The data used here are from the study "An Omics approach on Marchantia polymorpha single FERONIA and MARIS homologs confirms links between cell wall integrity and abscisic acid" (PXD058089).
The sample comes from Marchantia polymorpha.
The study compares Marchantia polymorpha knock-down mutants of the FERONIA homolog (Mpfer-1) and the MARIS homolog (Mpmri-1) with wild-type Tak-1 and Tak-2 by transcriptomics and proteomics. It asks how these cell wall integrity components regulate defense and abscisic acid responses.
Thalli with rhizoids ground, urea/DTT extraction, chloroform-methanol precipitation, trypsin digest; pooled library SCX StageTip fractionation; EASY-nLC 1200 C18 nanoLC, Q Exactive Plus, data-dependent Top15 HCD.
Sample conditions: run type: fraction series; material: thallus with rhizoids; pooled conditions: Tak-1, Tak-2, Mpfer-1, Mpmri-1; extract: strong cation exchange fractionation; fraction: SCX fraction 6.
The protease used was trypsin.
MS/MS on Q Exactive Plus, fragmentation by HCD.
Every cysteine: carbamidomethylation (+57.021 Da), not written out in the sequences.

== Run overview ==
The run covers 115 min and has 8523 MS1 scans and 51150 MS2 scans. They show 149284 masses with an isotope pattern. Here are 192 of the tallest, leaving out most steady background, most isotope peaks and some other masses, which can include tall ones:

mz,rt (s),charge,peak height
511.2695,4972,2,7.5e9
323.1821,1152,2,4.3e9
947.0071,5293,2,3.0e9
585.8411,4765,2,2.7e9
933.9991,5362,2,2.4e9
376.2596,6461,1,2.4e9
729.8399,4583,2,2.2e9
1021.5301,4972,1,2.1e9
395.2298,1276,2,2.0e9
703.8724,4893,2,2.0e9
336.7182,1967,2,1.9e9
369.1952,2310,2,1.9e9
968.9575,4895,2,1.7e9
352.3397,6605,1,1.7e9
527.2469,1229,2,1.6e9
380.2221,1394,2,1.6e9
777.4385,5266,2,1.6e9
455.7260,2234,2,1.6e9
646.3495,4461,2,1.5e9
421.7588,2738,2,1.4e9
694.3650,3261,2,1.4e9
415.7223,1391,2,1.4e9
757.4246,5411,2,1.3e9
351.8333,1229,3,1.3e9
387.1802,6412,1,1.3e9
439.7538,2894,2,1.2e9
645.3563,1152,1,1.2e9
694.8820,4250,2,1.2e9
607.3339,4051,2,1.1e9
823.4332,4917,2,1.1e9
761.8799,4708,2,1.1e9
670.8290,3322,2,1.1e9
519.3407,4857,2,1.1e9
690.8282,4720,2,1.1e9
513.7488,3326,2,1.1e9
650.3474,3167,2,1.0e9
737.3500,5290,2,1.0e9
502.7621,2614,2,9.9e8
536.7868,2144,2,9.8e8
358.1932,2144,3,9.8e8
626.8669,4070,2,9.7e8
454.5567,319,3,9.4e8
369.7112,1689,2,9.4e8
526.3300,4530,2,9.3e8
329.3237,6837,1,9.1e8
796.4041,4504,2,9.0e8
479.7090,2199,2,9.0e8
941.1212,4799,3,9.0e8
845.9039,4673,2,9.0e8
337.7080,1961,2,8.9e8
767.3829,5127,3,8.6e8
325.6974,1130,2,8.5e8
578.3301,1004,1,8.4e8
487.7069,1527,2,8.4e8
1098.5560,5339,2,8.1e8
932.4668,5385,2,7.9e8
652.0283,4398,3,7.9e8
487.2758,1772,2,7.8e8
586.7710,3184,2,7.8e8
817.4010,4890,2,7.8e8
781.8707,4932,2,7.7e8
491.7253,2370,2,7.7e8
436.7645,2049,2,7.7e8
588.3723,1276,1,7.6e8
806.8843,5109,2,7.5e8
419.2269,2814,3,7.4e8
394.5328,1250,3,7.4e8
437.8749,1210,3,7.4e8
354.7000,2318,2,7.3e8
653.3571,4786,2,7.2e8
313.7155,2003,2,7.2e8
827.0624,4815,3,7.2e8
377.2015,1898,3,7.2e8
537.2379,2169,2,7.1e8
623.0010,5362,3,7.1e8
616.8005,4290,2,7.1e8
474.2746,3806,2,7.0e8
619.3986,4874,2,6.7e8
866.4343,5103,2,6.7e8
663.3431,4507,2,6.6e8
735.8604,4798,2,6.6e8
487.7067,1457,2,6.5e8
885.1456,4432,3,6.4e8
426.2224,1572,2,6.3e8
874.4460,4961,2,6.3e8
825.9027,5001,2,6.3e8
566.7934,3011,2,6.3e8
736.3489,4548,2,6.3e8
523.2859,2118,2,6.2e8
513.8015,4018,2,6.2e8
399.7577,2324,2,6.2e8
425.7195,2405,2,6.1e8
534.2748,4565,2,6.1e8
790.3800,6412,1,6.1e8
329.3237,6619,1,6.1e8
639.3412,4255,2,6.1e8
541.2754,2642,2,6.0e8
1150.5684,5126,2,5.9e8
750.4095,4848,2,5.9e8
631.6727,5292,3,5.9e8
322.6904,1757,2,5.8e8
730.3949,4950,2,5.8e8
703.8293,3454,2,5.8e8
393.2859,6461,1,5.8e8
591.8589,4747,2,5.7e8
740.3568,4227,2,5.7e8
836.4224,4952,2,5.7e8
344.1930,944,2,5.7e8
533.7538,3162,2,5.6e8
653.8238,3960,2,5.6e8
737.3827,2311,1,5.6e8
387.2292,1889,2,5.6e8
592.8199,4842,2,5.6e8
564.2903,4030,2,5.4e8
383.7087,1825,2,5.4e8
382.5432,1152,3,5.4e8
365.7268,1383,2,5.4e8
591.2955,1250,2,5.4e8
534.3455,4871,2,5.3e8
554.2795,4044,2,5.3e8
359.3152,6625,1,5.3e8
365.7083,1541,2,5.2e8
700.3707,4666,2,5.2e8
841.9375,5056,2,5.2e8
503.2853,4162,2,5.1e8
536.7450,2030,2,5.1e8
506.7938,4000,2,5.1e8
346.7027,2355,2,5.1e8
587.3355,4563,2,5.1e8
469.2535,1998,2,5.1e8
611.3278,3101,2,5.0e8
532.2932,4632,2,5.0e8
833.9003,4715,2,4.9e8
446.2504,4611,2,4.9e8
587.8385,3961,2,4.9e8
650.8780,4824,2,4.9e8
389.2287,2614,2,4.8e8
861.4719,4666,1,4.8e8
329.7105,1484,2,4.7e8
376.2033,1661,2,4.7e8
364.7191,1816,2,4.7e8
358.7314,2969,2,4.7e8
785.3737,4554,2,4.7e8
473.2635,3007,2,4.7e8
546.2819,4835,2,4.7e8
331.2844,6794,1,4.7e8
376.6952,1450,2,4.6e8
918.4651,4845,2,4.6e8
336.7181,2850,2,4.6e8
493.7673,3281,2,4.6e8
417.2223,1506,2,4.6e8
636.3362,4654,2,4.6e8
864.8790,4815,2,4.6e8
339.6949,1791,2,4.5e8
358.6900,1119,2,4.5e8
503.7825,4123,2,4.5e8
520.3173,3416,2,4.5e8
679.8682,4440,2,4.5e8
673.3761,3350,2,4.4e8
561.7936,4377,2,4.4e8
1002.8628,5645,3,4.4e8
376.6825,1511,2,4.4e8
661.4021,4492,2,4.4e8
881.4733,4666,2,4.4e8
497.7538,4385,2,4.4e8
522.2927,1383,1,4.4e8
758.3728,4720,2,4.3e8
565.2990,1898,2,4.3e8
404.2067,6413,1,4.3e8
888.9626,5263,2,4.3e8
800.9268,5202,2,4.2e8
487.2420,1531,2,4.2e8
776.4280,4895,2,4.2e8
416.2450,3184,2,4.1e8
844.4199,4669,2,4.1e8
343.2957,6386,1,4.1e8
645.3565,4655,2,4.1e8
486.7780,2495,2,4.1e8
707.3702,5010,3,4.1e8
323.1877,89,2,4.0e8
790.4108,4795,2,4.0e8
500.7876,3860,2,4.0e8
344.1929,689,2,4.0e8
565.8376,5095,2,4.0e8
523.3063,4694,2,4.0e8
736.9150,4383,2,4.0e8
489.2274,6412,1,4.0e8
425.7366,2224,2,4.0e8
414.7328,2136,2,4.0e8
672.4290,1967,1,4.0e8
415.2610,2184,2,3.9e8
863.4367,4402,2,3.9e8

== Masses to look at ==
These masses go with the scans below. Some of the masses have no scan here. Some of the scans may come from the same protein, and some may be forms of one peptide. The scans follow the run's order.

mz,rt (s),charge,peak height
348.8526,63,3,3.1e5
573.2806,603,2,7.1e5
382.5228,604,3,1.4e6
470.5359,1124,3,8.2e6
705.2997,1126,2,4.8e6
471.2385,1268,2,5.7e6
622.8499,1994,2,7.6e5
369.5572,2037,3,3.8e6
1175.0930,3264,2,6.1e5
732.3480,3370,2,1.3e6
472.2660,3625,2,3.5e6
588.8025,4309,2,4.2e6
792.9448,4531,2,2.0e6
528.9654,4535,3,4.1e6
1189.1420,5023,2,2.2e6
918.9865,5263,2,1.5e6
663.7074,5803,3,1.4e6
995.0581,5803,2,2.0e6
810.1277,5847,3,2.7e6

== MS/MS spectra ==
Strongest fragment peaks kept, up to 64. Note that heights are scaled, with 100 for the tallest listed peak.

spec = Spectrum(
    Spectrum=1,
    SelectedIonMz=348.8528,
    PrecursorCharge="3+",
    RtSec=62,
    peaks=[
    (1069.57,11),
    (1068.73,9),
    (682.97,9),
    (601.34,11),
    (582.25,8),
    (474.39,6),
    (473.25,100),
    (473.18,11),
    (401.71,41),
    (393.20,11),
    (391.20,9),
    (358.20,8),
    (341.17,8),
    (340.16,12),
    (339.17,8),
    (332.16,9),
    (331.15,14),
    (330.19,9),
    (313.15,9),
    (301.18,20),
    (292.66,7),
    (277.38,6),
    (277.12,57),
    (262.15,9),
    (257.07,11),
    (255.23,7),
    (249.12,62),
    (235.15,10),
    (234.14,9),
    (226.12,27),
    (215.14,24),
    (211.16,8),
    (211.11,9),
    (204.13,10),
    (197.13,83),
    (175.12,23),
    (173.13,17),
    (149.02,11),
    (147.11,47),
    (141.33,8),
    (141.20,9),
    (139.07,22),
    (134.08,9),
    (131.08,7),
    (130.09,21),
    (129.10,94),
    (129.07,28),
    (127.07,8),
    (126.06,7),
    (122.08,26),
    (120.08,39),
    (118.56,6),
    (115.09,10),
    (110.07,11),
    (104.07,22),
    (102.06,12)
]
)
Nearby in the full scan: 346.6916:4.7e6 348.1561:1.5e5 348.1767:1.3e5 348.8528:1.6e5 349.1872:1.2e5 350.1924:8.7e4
Top candidate: EISNKPNSR
P(correct): 99%
Protein: GYF domain-containing protein (MARPO_0013s0059, A0A2R6XI92)
Identified fragments: y4 473.25, y7^2 401.71, a2 215.14, y1 175.12, y5^2 301.18, a1 102.06, y5 601.34, y7-NH3^2 393.20, y2 262.15, y6^2 358.20, y5-NH3^2 292.66

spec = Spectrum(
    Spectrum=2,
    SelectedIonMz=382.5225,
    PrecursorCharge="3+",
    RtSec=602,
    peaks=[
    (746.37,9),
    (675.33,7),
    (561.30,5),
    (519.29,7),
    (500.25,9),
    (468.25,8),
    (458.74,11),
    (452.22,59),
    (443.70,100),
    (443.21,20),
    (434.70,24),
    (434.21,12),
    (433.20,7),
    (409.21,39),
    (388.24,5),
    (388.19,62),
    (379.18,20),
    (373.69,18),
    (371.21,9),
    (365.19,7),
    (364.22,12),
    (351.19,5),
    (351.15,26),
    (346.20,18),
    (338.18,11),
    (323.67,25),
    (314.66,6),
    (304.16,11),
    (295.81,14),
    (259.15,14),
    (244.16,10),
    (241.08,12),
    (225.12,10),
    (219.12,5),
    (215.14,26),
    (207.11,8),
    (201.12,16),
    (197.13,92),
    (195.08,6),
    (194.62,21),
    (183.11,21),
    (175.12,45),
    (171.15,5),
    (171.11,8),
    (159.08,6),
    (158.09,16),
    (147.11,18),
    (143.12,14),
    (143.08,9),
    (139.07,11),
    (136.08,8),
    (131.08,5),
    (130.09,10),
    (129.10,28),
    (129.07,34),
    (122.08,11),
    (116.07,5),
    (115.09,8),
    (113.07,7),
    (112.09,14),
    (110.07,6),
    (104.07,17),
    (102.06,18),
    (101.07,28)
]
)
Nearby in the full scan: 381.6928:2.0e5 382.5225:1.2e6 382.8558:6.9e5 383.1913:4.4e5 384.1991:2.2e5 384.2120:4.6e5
Top candidate: EIQEEEGRR
P(correct): 99%
Protein: GYF domain-containing protein (MARPO_0013s0059, A0A2R6XI92)
Identified fragments: y7-NH3^2 443.70, y6^2 388.19, y7^2 452.22, y1 175.12, imm Q 101.07, a2 215.14, y5^2 323.67, y3^2 194.62, y7-H2O^2 443.21, y6-H2O^2 379.18, a1 102.06, y1-NH3 158.09, imm R-NH3 112.09, y4^2 259.15, b2-H2O 225.12, y4-NH3 500.25, y3-NH3 371.21, y5-H2O^2 314.66

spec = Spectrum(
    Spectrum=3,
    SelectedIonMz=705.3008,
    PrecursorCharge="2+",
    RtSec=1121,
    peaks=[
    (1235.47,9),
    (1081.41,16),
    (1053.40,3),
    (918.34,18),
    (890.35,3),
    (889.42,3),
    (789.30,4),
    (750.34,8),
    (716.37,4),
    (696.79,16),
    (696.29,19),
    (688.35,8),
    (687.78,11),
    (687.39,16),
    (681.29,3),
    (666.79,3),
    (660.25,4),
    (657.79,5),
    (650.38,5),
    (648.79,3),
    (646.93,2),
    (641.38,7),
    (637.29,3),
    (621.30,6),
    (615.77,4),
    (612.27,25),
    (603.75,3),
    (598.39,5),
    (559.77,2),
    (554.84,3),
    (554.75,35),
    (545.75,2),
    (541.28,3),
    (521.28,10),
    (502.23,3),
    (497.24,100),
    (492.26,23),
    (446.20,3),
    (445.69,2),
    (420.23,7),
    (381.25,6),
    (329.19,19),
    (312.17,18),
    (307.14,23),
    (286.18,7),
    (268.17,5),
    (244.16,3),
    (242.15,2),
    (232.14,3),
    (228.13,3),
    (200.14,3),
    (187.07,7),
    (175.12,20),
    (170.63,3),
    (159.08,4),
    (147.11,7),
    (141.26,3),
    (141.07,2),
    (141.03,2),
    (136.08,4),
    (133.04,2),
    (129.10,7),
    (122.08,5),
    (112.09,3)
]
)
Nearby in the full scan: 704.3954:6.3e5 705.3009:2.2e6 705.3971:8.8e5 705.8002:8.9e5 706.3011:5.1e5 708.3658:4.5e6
Top candidate: GEDDSREEYPGR
P(correct): 99%
Protein: GYF domain-containing protein (MARPO_0013s0059, A0A2R6XI92)
Identified fragments: y8^2 497.24, y9^2 554.75, y10^2 612.27, y4 492.26, y1 175.12, p-H2O^2 696.29, y3 329.19, b8 918.34, y3-NH3 312.17, b9 1081.41, p-NH3^2 696.79, b11 1235.47, y6 750.34, b2 187.07, y5 621.30, imm Y 136.08, a2 159.08, b6 660.25, b7 789.30, a8 890.35, imm R-NH3 112.09, y10-NH3^2 603.75, y7-NH3 889.42, y2 232.14, y9-H2O^2 545.75

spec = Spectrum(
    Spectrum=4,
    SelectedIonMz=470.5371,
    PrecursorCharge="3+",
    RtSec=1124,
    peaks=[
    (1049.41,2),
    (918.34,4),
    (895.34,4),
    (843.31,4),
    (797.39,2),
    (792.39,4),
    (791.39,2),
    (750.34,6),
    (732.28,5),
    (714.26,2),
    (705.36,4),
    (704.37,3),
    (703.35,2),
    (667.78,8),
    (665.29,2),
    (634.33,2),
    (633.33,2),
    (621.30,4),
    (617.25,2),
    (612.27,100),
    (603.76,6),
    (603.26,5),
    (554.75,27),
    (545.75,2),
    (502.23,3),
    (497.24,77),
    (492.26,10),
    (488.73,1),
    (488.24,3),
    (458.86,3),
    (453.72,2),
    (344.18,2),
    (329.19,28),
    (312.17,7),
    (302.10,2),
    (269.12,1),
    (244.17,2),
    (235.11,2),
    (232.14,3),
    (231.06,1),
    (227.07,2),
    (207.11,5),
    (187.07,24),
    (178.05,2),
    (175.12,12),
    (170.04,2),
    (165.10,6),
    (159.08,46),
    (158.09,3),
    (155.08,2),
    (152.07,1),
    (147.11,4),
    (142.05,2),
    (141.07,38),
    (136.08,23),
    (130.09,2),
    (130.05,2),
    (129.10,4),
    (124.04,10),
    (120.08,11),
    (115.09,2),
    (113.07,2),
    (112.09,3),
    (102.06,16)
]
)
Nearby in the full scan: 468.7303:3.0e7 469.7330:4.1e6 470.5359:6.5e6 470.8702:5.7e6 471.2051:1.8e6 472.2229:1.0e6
Same neutral mass as scan 3, in a different charge state and at about the same time. Shared peaks include that scan's y2, y3, y4, y5, y6, y8^2, y9^2 and y10^2.
Top candidate: GEDDSREEYPGR
P(correct): 99%
Protein: GYF domain-containing protein (MARPO_0013s0059, A0A2R6XI92)
Identified fragments: y10^2 612.27, y8^2 497.24, a2 159.08, y3 329.19, y9^2 554.75, b2 187.07, imm Y 136.08, imm E 102.06, y1 175.12, y4 492.26, y11-H2O^2 667.78, y3-NH3 312.17, y3^2 165.10, y10-NH3^2 603.76, y6 750.34, y10-H2O^2 603.26, y5 621.30, b8 918.34, y2 232.14, y1-NH3 158.09, int SREE 502.23, imm R-NH3 112.09, y8-H2O^2 488.24, y7^2 453.72, y9-H2O^2 545.75, b3 302.10, int PG 155.08, int DD 231.06

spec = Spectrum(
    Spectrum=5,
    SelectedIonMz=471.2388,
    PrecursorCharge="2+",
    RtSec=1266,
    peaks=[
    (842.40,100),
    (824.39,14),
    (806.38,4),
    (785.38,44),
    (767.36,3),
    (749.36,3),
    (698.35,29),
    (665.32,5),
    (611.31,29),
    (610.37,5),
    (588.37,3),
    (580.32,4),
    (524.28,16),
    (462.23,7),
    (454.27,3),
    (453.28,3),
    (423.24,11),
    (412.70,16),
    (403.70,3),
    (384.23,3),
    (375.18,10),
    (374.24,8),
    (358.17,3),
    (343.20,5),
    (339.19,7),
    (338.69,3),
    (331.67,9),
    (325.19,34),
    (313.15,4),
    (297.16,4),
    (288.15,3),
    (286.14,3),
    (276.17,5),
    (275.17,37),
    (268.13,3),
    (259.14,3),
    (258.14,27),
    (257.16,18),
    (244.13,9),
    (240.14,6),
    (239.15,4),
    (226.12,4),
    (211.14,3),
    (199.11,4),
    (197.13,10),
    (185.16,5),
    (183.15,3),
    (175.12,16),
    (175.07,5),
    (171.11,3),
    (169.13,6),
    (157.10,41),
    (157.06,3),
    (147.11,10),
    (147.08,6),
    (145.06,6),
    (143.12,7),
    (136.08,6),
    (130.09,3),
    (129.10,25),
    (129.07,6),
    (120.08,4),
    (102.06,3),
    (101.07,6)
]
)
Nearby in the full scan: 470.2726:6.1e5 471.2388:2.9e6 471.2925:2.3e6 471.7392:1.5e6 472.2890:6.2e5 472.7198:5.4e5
Top candidate: VGSSSTFTR
P(correct): 99%
Protein: GYF domain-containing protein (MARPO_0013s0059, A0A2R6XI92)
Identified fragments: y8 842.40, y7 785.38, b2 157.10, y5 611.31, y6 698.35, a2 129.10, y1 175.12, y4 524.28, y8-H2O^2 412.70, y8-H2O 824.39, y3 423.24, b3 244.13, p-H2O^2 462.23, int SS-CO 147.08, int GS 145.06, int SS 175.07, y2 276.17, b4-H2O 313.15, y5-H2O^2 297.16, b3-H2O 226.12, imm F 120.08, int SS-H2O 157.06, y2-NH3 259.14

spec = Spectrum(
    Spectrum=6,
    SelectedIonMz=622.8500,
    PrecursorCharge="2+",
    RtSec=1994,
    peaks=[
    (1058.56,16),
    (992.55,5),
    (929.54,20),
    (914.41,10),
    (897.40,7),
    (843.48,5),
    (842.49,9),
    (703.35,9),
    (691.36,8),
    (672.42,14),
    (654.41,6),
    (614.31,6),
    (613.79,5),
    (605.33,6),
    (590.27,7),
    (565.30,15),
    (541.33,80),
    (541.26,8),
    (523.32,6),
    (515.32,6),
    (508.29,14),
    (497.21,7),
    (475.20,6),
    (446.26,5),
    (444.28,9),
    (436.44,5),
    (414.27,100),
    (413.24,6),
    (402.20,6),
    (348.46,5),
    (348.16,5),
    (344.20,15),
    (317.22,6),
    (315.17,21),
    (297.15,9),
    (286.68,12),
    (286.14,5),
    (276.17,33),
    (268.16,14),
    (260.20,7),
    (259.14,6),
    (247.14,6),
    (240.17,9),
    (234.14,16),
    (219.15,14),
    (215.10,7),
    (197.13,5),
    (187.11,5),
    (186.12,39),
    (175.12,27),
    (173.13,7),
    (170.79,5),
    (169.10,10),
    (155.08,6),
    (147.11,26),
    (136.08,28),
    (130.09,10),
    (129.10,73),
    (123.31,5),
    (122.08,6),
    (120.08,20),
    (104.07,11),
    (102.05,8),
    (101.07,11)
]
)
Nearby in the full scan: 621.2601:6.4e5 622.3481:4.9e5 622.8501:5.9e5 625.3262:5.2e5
Top candidate: GKESSTLPPLSK isolated at M+1
P(correct): 99%
Protein: GYF domain-containing protein (MARPO_0013s0059, A0A2R6XI92)
Identified fragments: y5 541.33, y1-H2O 129.10, b2 186.12, y1 147.11, b3 315.17, y9 929.54, y2 234.14, y10 1058.56, b2-NH3 169.10, y1-NH3 130.09, y4 444.28, b3-H2O 297.15, b7 703.35, y8 842.49, imm E 102.05, b6 590.27, b4 402.20, y8-NH3^2 413.24, y5-H2O 523.32, y6 654.41, b10-H2O 992.55

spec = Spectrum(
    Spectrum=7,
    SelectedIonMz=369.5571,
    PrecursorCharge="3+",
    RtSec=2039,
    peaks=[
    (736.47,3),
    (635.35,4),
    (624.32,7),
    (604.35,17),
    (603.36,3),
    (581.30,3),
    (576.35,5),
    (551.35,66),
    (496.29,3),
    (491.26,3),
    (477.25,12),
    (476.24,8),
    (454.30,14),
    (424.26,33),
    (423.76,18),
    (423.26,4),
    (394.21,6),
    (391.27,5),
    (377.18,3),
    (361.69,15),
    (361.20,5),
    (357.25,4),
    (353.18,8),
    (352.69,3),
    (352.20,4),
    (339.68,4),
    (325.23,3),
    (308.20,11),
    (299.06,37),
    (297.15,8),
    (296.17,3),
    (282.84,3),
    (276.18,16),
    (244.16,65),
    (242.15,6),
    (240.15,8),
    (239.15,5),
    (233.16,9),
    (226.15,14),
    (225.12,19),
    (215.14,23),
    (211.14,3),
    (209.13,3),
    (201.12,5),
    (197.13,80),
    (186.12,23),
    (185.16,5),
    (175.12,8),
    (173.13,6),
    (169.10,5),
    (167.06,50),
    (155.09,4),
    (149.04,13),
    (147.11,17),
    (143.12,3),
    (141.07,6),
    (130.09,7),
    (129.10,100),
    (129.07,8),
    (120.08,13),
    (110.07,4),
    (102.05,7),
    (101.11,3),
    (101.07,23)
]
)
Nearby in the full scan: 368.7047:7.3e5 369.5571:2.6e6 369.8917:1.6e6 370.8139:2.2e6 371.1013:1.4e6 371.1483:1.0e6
Top candidate: ELQGKPPLPK
P(correct): 99%
Protein: GYF domain-containing protein (MARPO_0013s0059, A0A2R6XI92)
Identified fragments: y1-H2O 129.10, y5 551.35, y2 244.16, y8-NH3^2 424.26, a2 215.14, imm Q 101.07, b2-H2O 225.12, y1 147.11, y5^2 276.18, y4 454.30, y2-H2O 226.15, int PPL 308.20, b3-H2O 353.18, y1-NH3 130.09, a1 102.05, b6-H2O 635.35, y3 357.25, imm K 101.11, y7 736.47

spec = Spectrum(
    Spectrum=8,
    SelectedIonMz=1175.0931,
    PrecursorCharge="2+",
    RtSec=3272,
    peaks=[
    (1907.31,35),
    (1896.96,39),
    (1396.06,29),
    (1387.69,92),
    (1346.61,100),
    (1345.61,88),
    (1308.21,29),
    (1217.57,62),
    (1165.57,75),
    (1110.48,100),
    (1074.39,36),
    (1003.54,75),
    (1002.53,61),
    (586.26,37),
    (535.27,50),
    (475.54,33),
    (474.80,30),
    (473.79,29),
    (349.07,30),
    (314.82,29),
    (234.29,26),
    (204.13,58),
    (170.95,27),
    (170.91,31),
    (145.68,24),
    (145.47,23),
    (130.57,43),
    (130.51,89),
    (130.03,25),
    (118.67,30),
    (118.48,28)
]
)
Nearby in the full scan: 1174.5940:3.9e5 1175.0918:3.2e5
Top candidate: RANEDSATSSVVQPTAVVTTEGK isolated at M+2
P(correct): 60%
Alternatives: something else (confidence 40%)
Protein: GYF domain-containing protein (MARPO_0013s0059, A0A2R6XI92), if the peptide is right
Identified fragments: b13 isotope 1346.61, b13 1345.61, p-NH3^2 1165.57, b12 1217.57, y10 1002.53, y2 204.13, y5 535.27, b19-NH3 1896.96, b5 586.26

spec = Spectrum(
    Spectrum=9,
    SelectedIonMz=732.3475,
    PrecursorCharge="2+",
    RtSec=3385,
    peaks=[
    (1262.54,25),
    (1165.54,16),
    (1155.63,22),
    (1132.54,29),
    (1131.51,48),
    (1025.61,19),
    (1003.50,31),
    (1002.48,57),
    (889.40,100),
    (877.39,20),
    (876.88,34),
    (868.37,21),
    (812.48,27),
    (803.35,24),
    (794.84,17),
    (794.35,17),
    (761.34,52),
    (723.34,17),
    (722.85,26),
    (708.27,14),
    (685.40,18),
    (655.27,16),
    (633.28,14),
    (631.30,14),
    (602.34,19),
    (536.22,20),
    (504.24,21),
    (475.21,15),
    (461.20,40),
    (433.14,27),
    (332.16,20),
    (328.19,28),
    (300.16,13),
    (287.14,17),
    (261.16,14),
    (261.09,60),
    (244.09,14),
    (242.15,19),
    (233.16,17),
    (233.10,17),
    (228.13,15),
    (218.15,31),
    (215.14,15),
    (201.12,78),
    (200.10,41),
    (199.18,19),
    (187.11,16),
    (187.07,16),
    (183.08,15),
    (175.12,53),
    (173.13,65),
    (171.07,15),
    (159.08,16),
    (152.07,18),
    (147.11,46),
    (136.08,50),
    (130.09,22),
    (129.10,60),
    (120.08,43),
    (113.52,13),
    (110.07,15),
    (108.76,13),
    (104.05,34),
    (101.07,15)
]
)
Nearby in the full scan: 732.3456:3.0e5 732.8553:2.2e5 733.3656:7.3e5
Top candidate: SLMEIQQEEAER isolated at M+1
P(correct): 99%
Protein: GYF domain-containing protein (MARPO_0013s0059, A0A2R6XI92)
Identified fragments: y7 889.40, b2 201.12, a2 173.13, y8 1002.48, y1 175.12, y6 761.34, y9 1131.51, b4 461.20, imm M 104.05, p-H2O^2 722.85, y10 1262.54, y4 504.24, b3 332.16, y2-NH3 287.14, p-NH3^2 723.34, imm Q 101.07, y5 633.28

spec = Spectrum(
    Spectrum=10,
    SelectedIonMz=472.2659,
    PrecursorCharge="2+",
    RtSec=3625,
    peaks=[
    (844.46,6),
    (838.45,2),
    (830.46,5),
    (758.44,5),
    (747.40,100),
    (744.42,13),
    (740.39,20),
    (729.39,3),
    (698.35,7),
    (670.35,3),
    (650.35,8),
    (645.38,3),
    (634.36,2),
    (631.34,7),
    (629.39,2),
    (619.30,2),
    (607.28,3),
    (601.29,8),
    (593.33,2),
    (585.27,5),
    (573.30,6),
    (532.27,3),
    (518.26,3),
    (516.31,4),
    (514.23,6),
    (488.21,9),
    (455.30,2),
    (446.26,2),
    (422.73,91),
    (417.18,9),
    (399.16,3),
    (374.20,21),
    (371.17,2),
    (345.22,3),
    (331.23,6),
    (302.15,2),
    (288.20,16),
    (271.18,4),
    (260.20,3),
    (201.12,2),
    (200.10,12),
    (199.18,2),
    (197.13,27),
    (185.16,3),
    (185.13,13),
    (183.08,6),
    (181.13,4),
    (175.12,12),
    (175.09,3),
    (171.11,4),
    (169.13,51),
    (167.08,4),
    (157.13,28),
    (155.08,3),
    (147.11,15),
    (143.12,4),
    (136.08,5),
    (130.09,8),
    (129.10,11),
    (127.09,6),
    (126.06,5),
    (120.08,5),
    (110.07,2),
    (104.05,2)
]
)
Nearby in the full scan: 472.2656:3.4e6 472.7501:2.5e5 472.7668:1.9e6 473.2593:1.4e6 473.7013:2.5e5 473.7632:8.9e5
Top candidate: VPPGFDALK
P(correct): 99%
Protein: GYF domain-containing protein (MARPO_0013s0059, A0A2R6XI92)
Identified fragments: y7 747.40, y8^2 422.73, a2 169.13, int AL-CO 157.13, b2 197.13, y7^2 374.20, y1 147.11, int AL 185.13, y1-H2O 129.10, int PGFDA 488.21, int PGFD 417.18, y1-NH3 130.09, int PGFDAL 601.29, y6 650.35, y3 331.23, int PG-CO 127.09, y8 844.46, int PPGFD 514.23, imm F 120.08, int PPGFDA 585.27, y2 260.20, y7-H2O 729.39, int PG 155.08, int PGF 302.15, y5 593.33, y4 446.26

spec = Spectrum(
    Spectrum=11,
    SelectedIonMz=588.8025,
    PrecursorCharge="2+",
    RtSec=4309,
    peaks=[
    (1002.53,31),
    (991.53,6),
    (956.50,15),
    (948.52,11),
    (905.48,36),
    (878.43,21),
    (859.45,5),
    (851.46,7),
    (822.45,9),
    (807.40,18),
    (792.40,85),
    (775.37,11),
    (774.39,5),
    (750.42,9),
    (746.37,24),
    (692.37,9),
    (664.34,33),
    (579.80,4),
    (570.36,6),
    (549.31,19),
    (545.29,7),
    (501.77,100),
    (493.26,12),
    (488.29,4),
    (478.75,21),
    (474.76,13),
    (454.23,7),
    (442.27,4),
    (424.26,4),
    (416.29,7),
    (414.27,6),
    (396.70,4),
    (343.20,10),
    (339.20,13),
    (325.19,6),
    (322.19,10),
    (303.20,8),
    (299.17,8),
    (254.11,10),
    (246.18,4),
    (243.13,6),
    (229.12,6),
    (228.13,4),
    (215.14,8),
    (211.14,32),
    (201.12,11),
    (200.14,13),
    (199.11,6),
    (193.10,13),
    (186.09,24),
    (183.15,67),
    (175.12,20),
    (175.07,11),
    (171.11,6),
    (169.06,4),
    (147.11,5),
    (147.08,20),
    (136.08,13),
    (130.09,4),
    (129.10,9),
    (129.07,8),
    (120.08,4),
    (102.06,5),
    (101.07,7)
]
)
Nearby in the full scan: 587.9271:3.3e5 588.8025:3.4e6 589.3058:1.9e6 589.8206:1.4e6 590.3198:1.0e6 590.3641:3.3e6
Top candidate: SSPLQDNLFR
P(correct): 99%
Protein: GYF domain-containing protein (MARPO_0013s0059, A0A2R6XI92)
Identified fragments: y8^2 501.77, y6 792.40, int PL-CO 183.15, y7 905.48, y5 664.34, int PL 211.14, y8 1002.53, y1 175.12, a2 147.08, y4 549.31, int NL-CO 200.14, int PLQ 339.20, y8-NH3^2 493.26, b2 175.07, y6-NH3 775.37, y2 322.19, b3-H2O 254.11, int PLQD 454.23, imm Q 101.07, y6-H2O 774.39, imm F 120.08, y6^2 396.70, p-H2O^2 579.80, int NL 228.13

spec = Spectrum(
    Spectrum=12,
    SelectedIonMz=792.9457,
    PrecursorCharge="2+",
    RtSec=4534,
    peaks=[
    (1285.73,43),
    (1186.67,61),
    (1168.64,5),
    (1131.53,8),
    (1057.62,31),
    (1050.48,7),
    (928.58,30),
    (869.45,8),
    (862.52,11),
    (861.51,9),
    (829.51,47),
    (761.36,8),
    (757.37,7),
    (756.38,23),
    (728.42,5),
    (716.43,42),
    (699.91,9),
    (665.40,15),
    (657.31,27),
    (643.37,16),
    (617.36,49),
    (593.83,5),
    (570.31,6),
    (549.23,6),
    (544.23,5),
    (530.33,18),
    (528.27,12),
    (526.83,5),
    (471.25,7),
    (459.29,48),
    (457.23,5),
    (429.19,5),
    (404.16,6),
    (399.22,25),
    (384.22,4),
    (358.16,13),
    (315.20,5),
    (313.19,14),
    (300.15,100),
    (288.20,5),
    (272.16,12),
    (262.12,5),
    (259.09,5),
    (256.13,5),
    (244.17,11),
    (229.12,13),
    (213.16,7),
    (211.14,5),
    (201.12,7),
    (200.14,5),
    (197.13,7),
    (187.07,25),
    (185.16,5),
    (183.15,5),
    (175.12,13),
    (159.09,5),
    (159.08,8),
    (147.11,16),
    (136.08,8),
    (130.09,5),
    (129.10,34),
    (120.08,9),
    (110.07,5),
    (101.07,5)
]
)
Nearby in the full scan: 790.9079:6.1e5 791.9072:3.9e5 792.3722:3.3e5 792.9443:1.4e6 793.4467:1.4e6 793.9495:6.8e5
Top candidate: DAIVEEVLVSAPSKK
P(correct): 99%
Protein: GYF domain-containing protein (MARPO_0013s0059, A0A2R6XI92)
Identified fragments: b3 300.15, y11 1186.67, y6 617.36, y4 459.29, y8 829.51, y12 1285.73, y7 716.43, y1-H2O 129.10, y10 1057.62, y9 928.58, b6 657.31, b4 399.22, b2 187.07, b7 756.38, y5 530.33, y12^2 643.37, y1 147.11, int PSK 313.19, int VEE 358.16, int VE 229.12, a3 272.16, b5 528.27, y13^2 699.91, a2 159.08, b8 869.45, int VE-CO 201.12, int IV 213.16, int IVEE 471.25, int VEEV 457.23, int IV-CO 185.16, y1-NH3 130.09, y11^2 593.83, int SAP 256.13, int EE 259.09, int APSK 384.22

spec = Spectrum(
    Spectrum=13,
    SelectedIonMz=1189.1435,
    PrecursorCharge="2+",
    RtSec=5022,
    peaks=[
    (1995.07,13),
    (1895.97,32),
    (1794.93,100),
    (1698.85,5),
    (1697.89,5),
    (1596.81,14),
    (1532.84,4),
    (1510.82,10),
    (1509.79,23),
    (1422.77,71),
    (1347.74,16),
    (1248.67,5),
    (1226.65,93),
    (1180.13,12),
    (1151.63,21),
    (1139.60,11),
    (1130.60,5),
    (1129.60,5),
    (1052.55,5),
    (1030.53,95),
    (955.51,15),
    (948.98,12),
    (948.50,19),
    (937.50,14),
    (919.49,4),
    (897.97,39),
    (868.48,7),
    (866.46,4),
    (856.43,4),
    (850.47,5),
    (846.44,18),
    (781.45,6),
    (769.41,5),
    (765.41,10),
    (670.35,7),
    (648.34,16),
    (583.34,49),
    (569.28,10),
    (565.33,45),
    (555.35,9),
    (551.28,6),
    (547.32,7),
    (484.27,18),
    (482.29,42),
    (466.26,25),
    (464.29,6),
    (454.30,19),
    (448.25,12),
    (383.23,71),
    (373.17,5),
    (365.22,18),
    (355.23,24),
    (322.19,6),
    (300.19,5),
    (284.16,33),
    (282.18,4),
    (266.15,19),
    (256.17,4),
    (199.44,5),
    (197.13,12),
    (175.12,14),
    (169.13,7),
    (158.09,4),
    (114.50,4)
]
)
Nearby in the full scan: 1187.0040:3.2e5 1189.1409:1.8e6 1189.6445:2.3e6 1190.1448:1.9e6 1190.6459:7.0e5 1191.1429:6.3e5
Top candidate: VPSVVTPTSSPVPVPSPTPASAFR
P(correct): 99%
Protein: GYF domain-containing protein (MARPO_0013s0059, A0A2R6XI92)
Identified fragments: y18 1794.93, y10 1030.53, y12 1226.65, y14 1422.77, b4 383.23, b6 583.34, b6-H2O 565.33, b5 482.29, y18^2 897.97, b3 284.16, y19 1895.97, a4 355.23, y15 1509.79, b12 1151.63, a5 454.30, y19^2 948.50, b3-H2O 266.15, int PSVVT 484.27, y8 846.44, b4-H2O 365.22, b14 1347.74, y6 648.34, b10 955.51, b10-H2O 937.50, y1 175.12, y16 1596.81, y20 1995.07, b2 197.13, p-H2O^2 1180.13, y23^2 1139.60, a6 555.35, a2 169.13, b9 868.48, y5 551.28, b8 781.45, y2 322.19, b5-H2O 464.29, b9-H2O 850.47, b11 1052.55, y17 1697.89, y23-H2O^2 1130.60, b13 1248.67, int VVT 300.19, int PTSS 373.17, y11 1129.60, a3 256.17, int VVT-H2O 282.18

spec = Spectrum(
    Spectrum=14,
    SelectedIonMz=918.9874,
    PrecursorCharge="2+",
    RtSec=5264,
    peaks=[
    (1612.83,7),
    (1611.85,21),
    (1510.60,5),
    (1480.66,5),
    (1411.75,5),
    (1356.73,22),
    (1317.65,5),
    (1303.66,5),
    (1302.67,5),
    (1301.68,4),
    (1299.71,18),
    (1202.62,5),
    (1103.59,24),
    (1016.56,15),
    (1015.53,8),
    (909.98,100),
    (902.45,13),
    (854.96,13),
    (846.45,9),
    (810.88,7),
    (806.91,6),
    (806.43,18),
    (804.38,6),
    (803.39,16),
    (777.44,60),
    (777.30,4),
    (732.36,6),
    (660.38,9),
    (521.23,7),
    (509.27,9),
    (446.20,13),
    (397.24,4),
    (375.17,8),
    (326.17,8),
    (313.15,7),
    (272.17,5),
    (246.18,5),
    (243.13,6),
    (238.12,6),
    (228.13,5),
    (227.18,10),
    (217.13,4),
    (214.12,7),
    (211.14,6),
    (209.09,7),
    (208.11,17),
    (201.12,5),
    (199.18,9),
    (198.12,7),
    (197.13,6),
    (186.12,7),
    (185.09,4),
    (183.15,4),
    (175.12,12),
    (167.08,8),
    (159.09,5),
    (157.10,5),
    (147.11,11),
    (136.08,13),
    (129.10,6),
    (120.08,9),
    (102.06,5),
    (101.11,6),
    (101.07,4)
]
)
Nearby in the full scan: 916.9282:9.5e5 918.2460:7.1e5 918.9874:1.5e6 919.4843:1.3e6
Top candidate: QPPSAGPVSGLADQLLMR
P(correct): 99%
Protein: GYF domain-containing protein (MARPO_0013s0059, A0A2R6XI92)
Identified fragments: p-H2O^2 909.98, y10 1103.59, y13 1356.73, y16 1611.85, y16^2 806.43, y12 1299.71, b2-H2O 208.11, y9 1016.56, y17^2 854.96, y1 175.12, int LL 227.18, int LL-CO 199.18, y5 660.38, y7 846.45, int PSAGPV 509.27, int PS-H2O 167.08, a2 198.12, b2-NH3 209.09, int PSAG 313.15, b6-NH3 521.23, int PV 197.13, int PS-CO 157.10, int PS 185.09, a1 101.07

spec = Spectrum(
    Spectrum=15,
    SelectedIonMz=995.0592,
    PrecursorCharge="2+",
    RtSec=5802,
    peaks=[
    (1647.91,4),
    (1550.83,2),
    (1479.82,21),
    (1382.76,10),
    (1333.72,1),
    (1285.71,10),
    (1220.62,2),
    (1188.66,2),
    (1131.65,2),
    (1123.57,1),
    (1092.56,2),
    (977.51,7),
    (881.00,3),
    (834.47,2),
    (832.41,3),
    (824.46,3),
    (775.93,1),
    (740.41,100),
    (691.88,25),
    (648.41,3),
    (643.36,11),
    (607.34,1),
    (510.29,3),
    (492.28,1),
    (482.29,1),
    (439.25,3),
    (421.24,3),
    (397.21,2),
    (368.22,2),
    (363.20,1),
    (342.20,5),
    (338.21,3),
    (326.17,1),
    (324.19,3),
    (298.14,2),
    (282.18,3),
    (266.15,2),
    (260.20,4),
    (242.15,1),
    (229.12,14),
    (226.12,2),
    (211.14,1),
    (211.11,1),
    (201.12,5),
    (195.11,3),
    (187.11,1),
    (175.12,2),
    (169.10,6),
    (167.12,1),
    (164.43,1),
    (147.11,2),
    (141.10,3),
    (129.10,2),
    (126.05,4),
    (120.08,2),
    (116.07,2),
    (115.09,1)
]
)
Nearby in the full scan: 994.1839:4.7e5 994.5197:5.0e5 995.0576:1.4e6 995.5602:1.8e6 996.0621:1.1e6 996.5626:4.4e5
Top candidate: EVLPAPPPGPSLADFLQLK
P(correct): 99%
Protein: GYF domain-containing protein (MARPO_0013s0059, A0A2R6XI92)
Identified fragments: y14^2 740.41, y13^2 691.88, y14 1479.82, b2 229.12, y12^2 643.36, y12 1285.71, y13 1382.76, int PA 169.10, b3 342.20, a2 201.12, y16 1647.91, y2 260.20, int LPA 282.18, int PP 195.11, y16^2 824.46, b4 439.25, int PA-CO 141.10, y5 648.41, b3-H2O 324.19, y17^2 881.00, b4-H2O 421.24, b5 510.29, y1 147.11, y11 1188.66, y1-H2O 129.10, int PAP 266.15, imm F 120.08, y7 834.47, y15^2 775.93, b5-H2O 492.28, b6 607.34, int LP 211.14, a5 482.29, b2-H2O 211.11, int PP-CO 167.12, int LQ 242.15, int PAPP 363.20

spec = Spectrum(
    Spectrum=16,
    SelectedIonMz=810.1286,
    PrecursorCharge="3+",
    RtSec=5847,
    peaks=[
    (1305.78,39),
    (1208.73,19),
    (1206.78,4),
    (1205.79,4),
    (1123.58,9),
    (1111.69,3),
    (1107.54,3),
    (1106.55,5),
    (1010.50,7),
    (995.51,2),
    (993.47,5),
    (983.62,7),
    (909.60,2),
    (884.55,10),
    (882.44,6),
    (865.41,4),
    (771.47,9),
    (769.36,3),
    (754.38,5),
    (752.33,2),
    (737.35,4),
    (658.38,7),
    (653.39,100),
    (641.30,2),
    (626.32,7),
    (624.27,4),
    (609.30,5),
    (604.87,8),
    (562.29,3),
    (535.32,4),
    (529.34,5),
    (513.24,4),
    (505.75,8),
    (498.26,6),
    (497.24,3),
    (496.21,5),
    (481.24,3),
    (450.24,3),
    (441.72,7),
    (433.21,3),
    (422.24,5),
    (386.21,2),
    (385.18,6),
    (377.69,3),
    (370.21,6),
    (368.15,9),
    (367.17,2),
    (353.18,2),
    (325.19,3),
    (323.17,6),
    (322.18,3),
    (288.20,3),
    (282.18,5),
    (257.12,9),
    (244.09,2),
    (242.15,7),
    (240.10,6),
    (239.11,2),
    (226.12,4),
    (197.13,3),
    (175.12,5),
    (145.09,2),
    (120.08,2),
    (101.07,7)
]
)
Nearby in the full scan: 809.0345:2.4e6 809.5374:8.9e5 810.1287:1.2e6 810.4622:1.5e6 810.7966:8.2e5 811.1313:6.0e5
Top candidate: LQQQQQQQLPPQVLLEQLLR
P(correct): 99%
Protein: GYF domain-containing protein (MARPO_0013s0059, A0A2R6XI92)
Identified fragments: y11^2 653.39, y11 1305.78, y10 1208.73, y7 884.55, b9 1123.58, int QQ 257.12, y6 771.47, y10^2 604.87, imm Q 101.07, b2 242.15, b8 1010.50, b5 626.32, y8 983.62, y5 658.38, int QQQ 385.18, int PPQ 323.17, b4 498.26, b3 370.21, b7 882.44, int PPQV 422.24, b6 754.38, b9-NH3 1106.55, y4 529.34, b5-NH3 609.30, y1 175.12, b8-NH3 993.47, int QQQQ 513.24, int PQ 226.12, b7-NH3 865.41, b6-NH3 737.35, int PPQVL 535.32, y9 1111.69, b4-NH3 481.24, int PQV 325.19, y2 288.20, b3-NH3 353.18

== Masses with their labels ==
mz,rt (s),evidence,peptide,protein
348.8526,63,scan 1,EISNKPNSR,GYF domain-containing protein (A0A2R6XI92)
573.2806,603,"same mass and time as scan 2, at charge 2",EIQEEEGRR,GYF domain-containing protein (A0A2R6XI92)
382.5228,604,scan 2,EIQEEEGRR,GYF domain-containing protein (A0A2R6XI92)
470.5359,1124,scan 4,GEDDSREEYPGR,GYF domain-containing protein (A0A2R6XI92)
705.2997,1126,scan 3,GEDDSREEYPGR,GYF domain-containing protein (A0A2R6XI92)
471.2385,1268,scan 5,VGSSSTFTR,GYF domain-containing protein (A0A2R6XI92)
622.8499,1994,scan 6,GKESSTLPPLSK isolated at M+1,GYF domain-containing protein (A0A2R6XI92)
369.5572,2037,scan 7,ELQGKPPLPK,GYF domain-containing protein (A0A2R6XI92)
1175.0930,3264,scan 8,RANEDSATSSVVQPTAVVTTEGK isolated at M+2 (uncertain),"GYF domain-containing protein (A0A2R6XI92), if the peptide is right"
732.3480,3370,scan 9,SLMEIQQEEAER isolated at M+1,GYF domain-containing protein (A0A2R6XI92)
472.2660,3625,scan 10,VPPGFDALK,GYF domain-containing protein (A0A2R6XI92)
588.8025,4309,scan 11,SSPLQDNLFR,GYF domain-containing protein (A0A2R6XI92)
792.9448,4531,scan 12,DAIVEEVLVSAPSKK,GYF domain-containing protein (A0A2R6XI92)
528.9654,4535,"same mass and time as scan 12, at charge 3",DAIVEEVLVSAPSKK,GYF domain-containing protein (A0A2R6XI92)
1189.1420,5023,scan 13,VPSVVTPTSSPVPVPSPTPASAFR,GYF domain-containing protein (A0A2R6XI92)
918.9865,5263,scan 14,QPPSAGPVSGLADQLLMR,GYF domain-containing protein (A0A2R6XI92)
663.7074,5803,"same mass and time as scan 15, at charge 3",EVLPAPPPGPSLADFLQLK,GYF domain-containing protein (A0A2R6XI92)
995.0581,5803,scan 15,EVLPAPPPGPSLADFLQLK,GYF domain-containing protein (A0A2R6XI92)
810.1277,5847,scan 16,LQQQQQQQLPPQVLLEQLLR,GYF domain-containing protein (A0A2R6XI92)

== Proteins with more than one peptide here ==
- Scans 1, 2, 3, 4, 5, 6, 7, 9, 10, 11, 12, 13, 14, 15 and 16: 14 peptides of GYF domain-containing protein (MARPO_0013s0059, A0A2R6XI92). These scans cover residues 368-377, 390-398, 619-630, 701-709, 778-786, 827-836, 1116-1135, 1148-1165, 1460-1471, 1562-1573, 1616-1624, 1666-1680, 1770-1788 and 1950-1973 of its 2195 residues. Scan 8 may belong here too.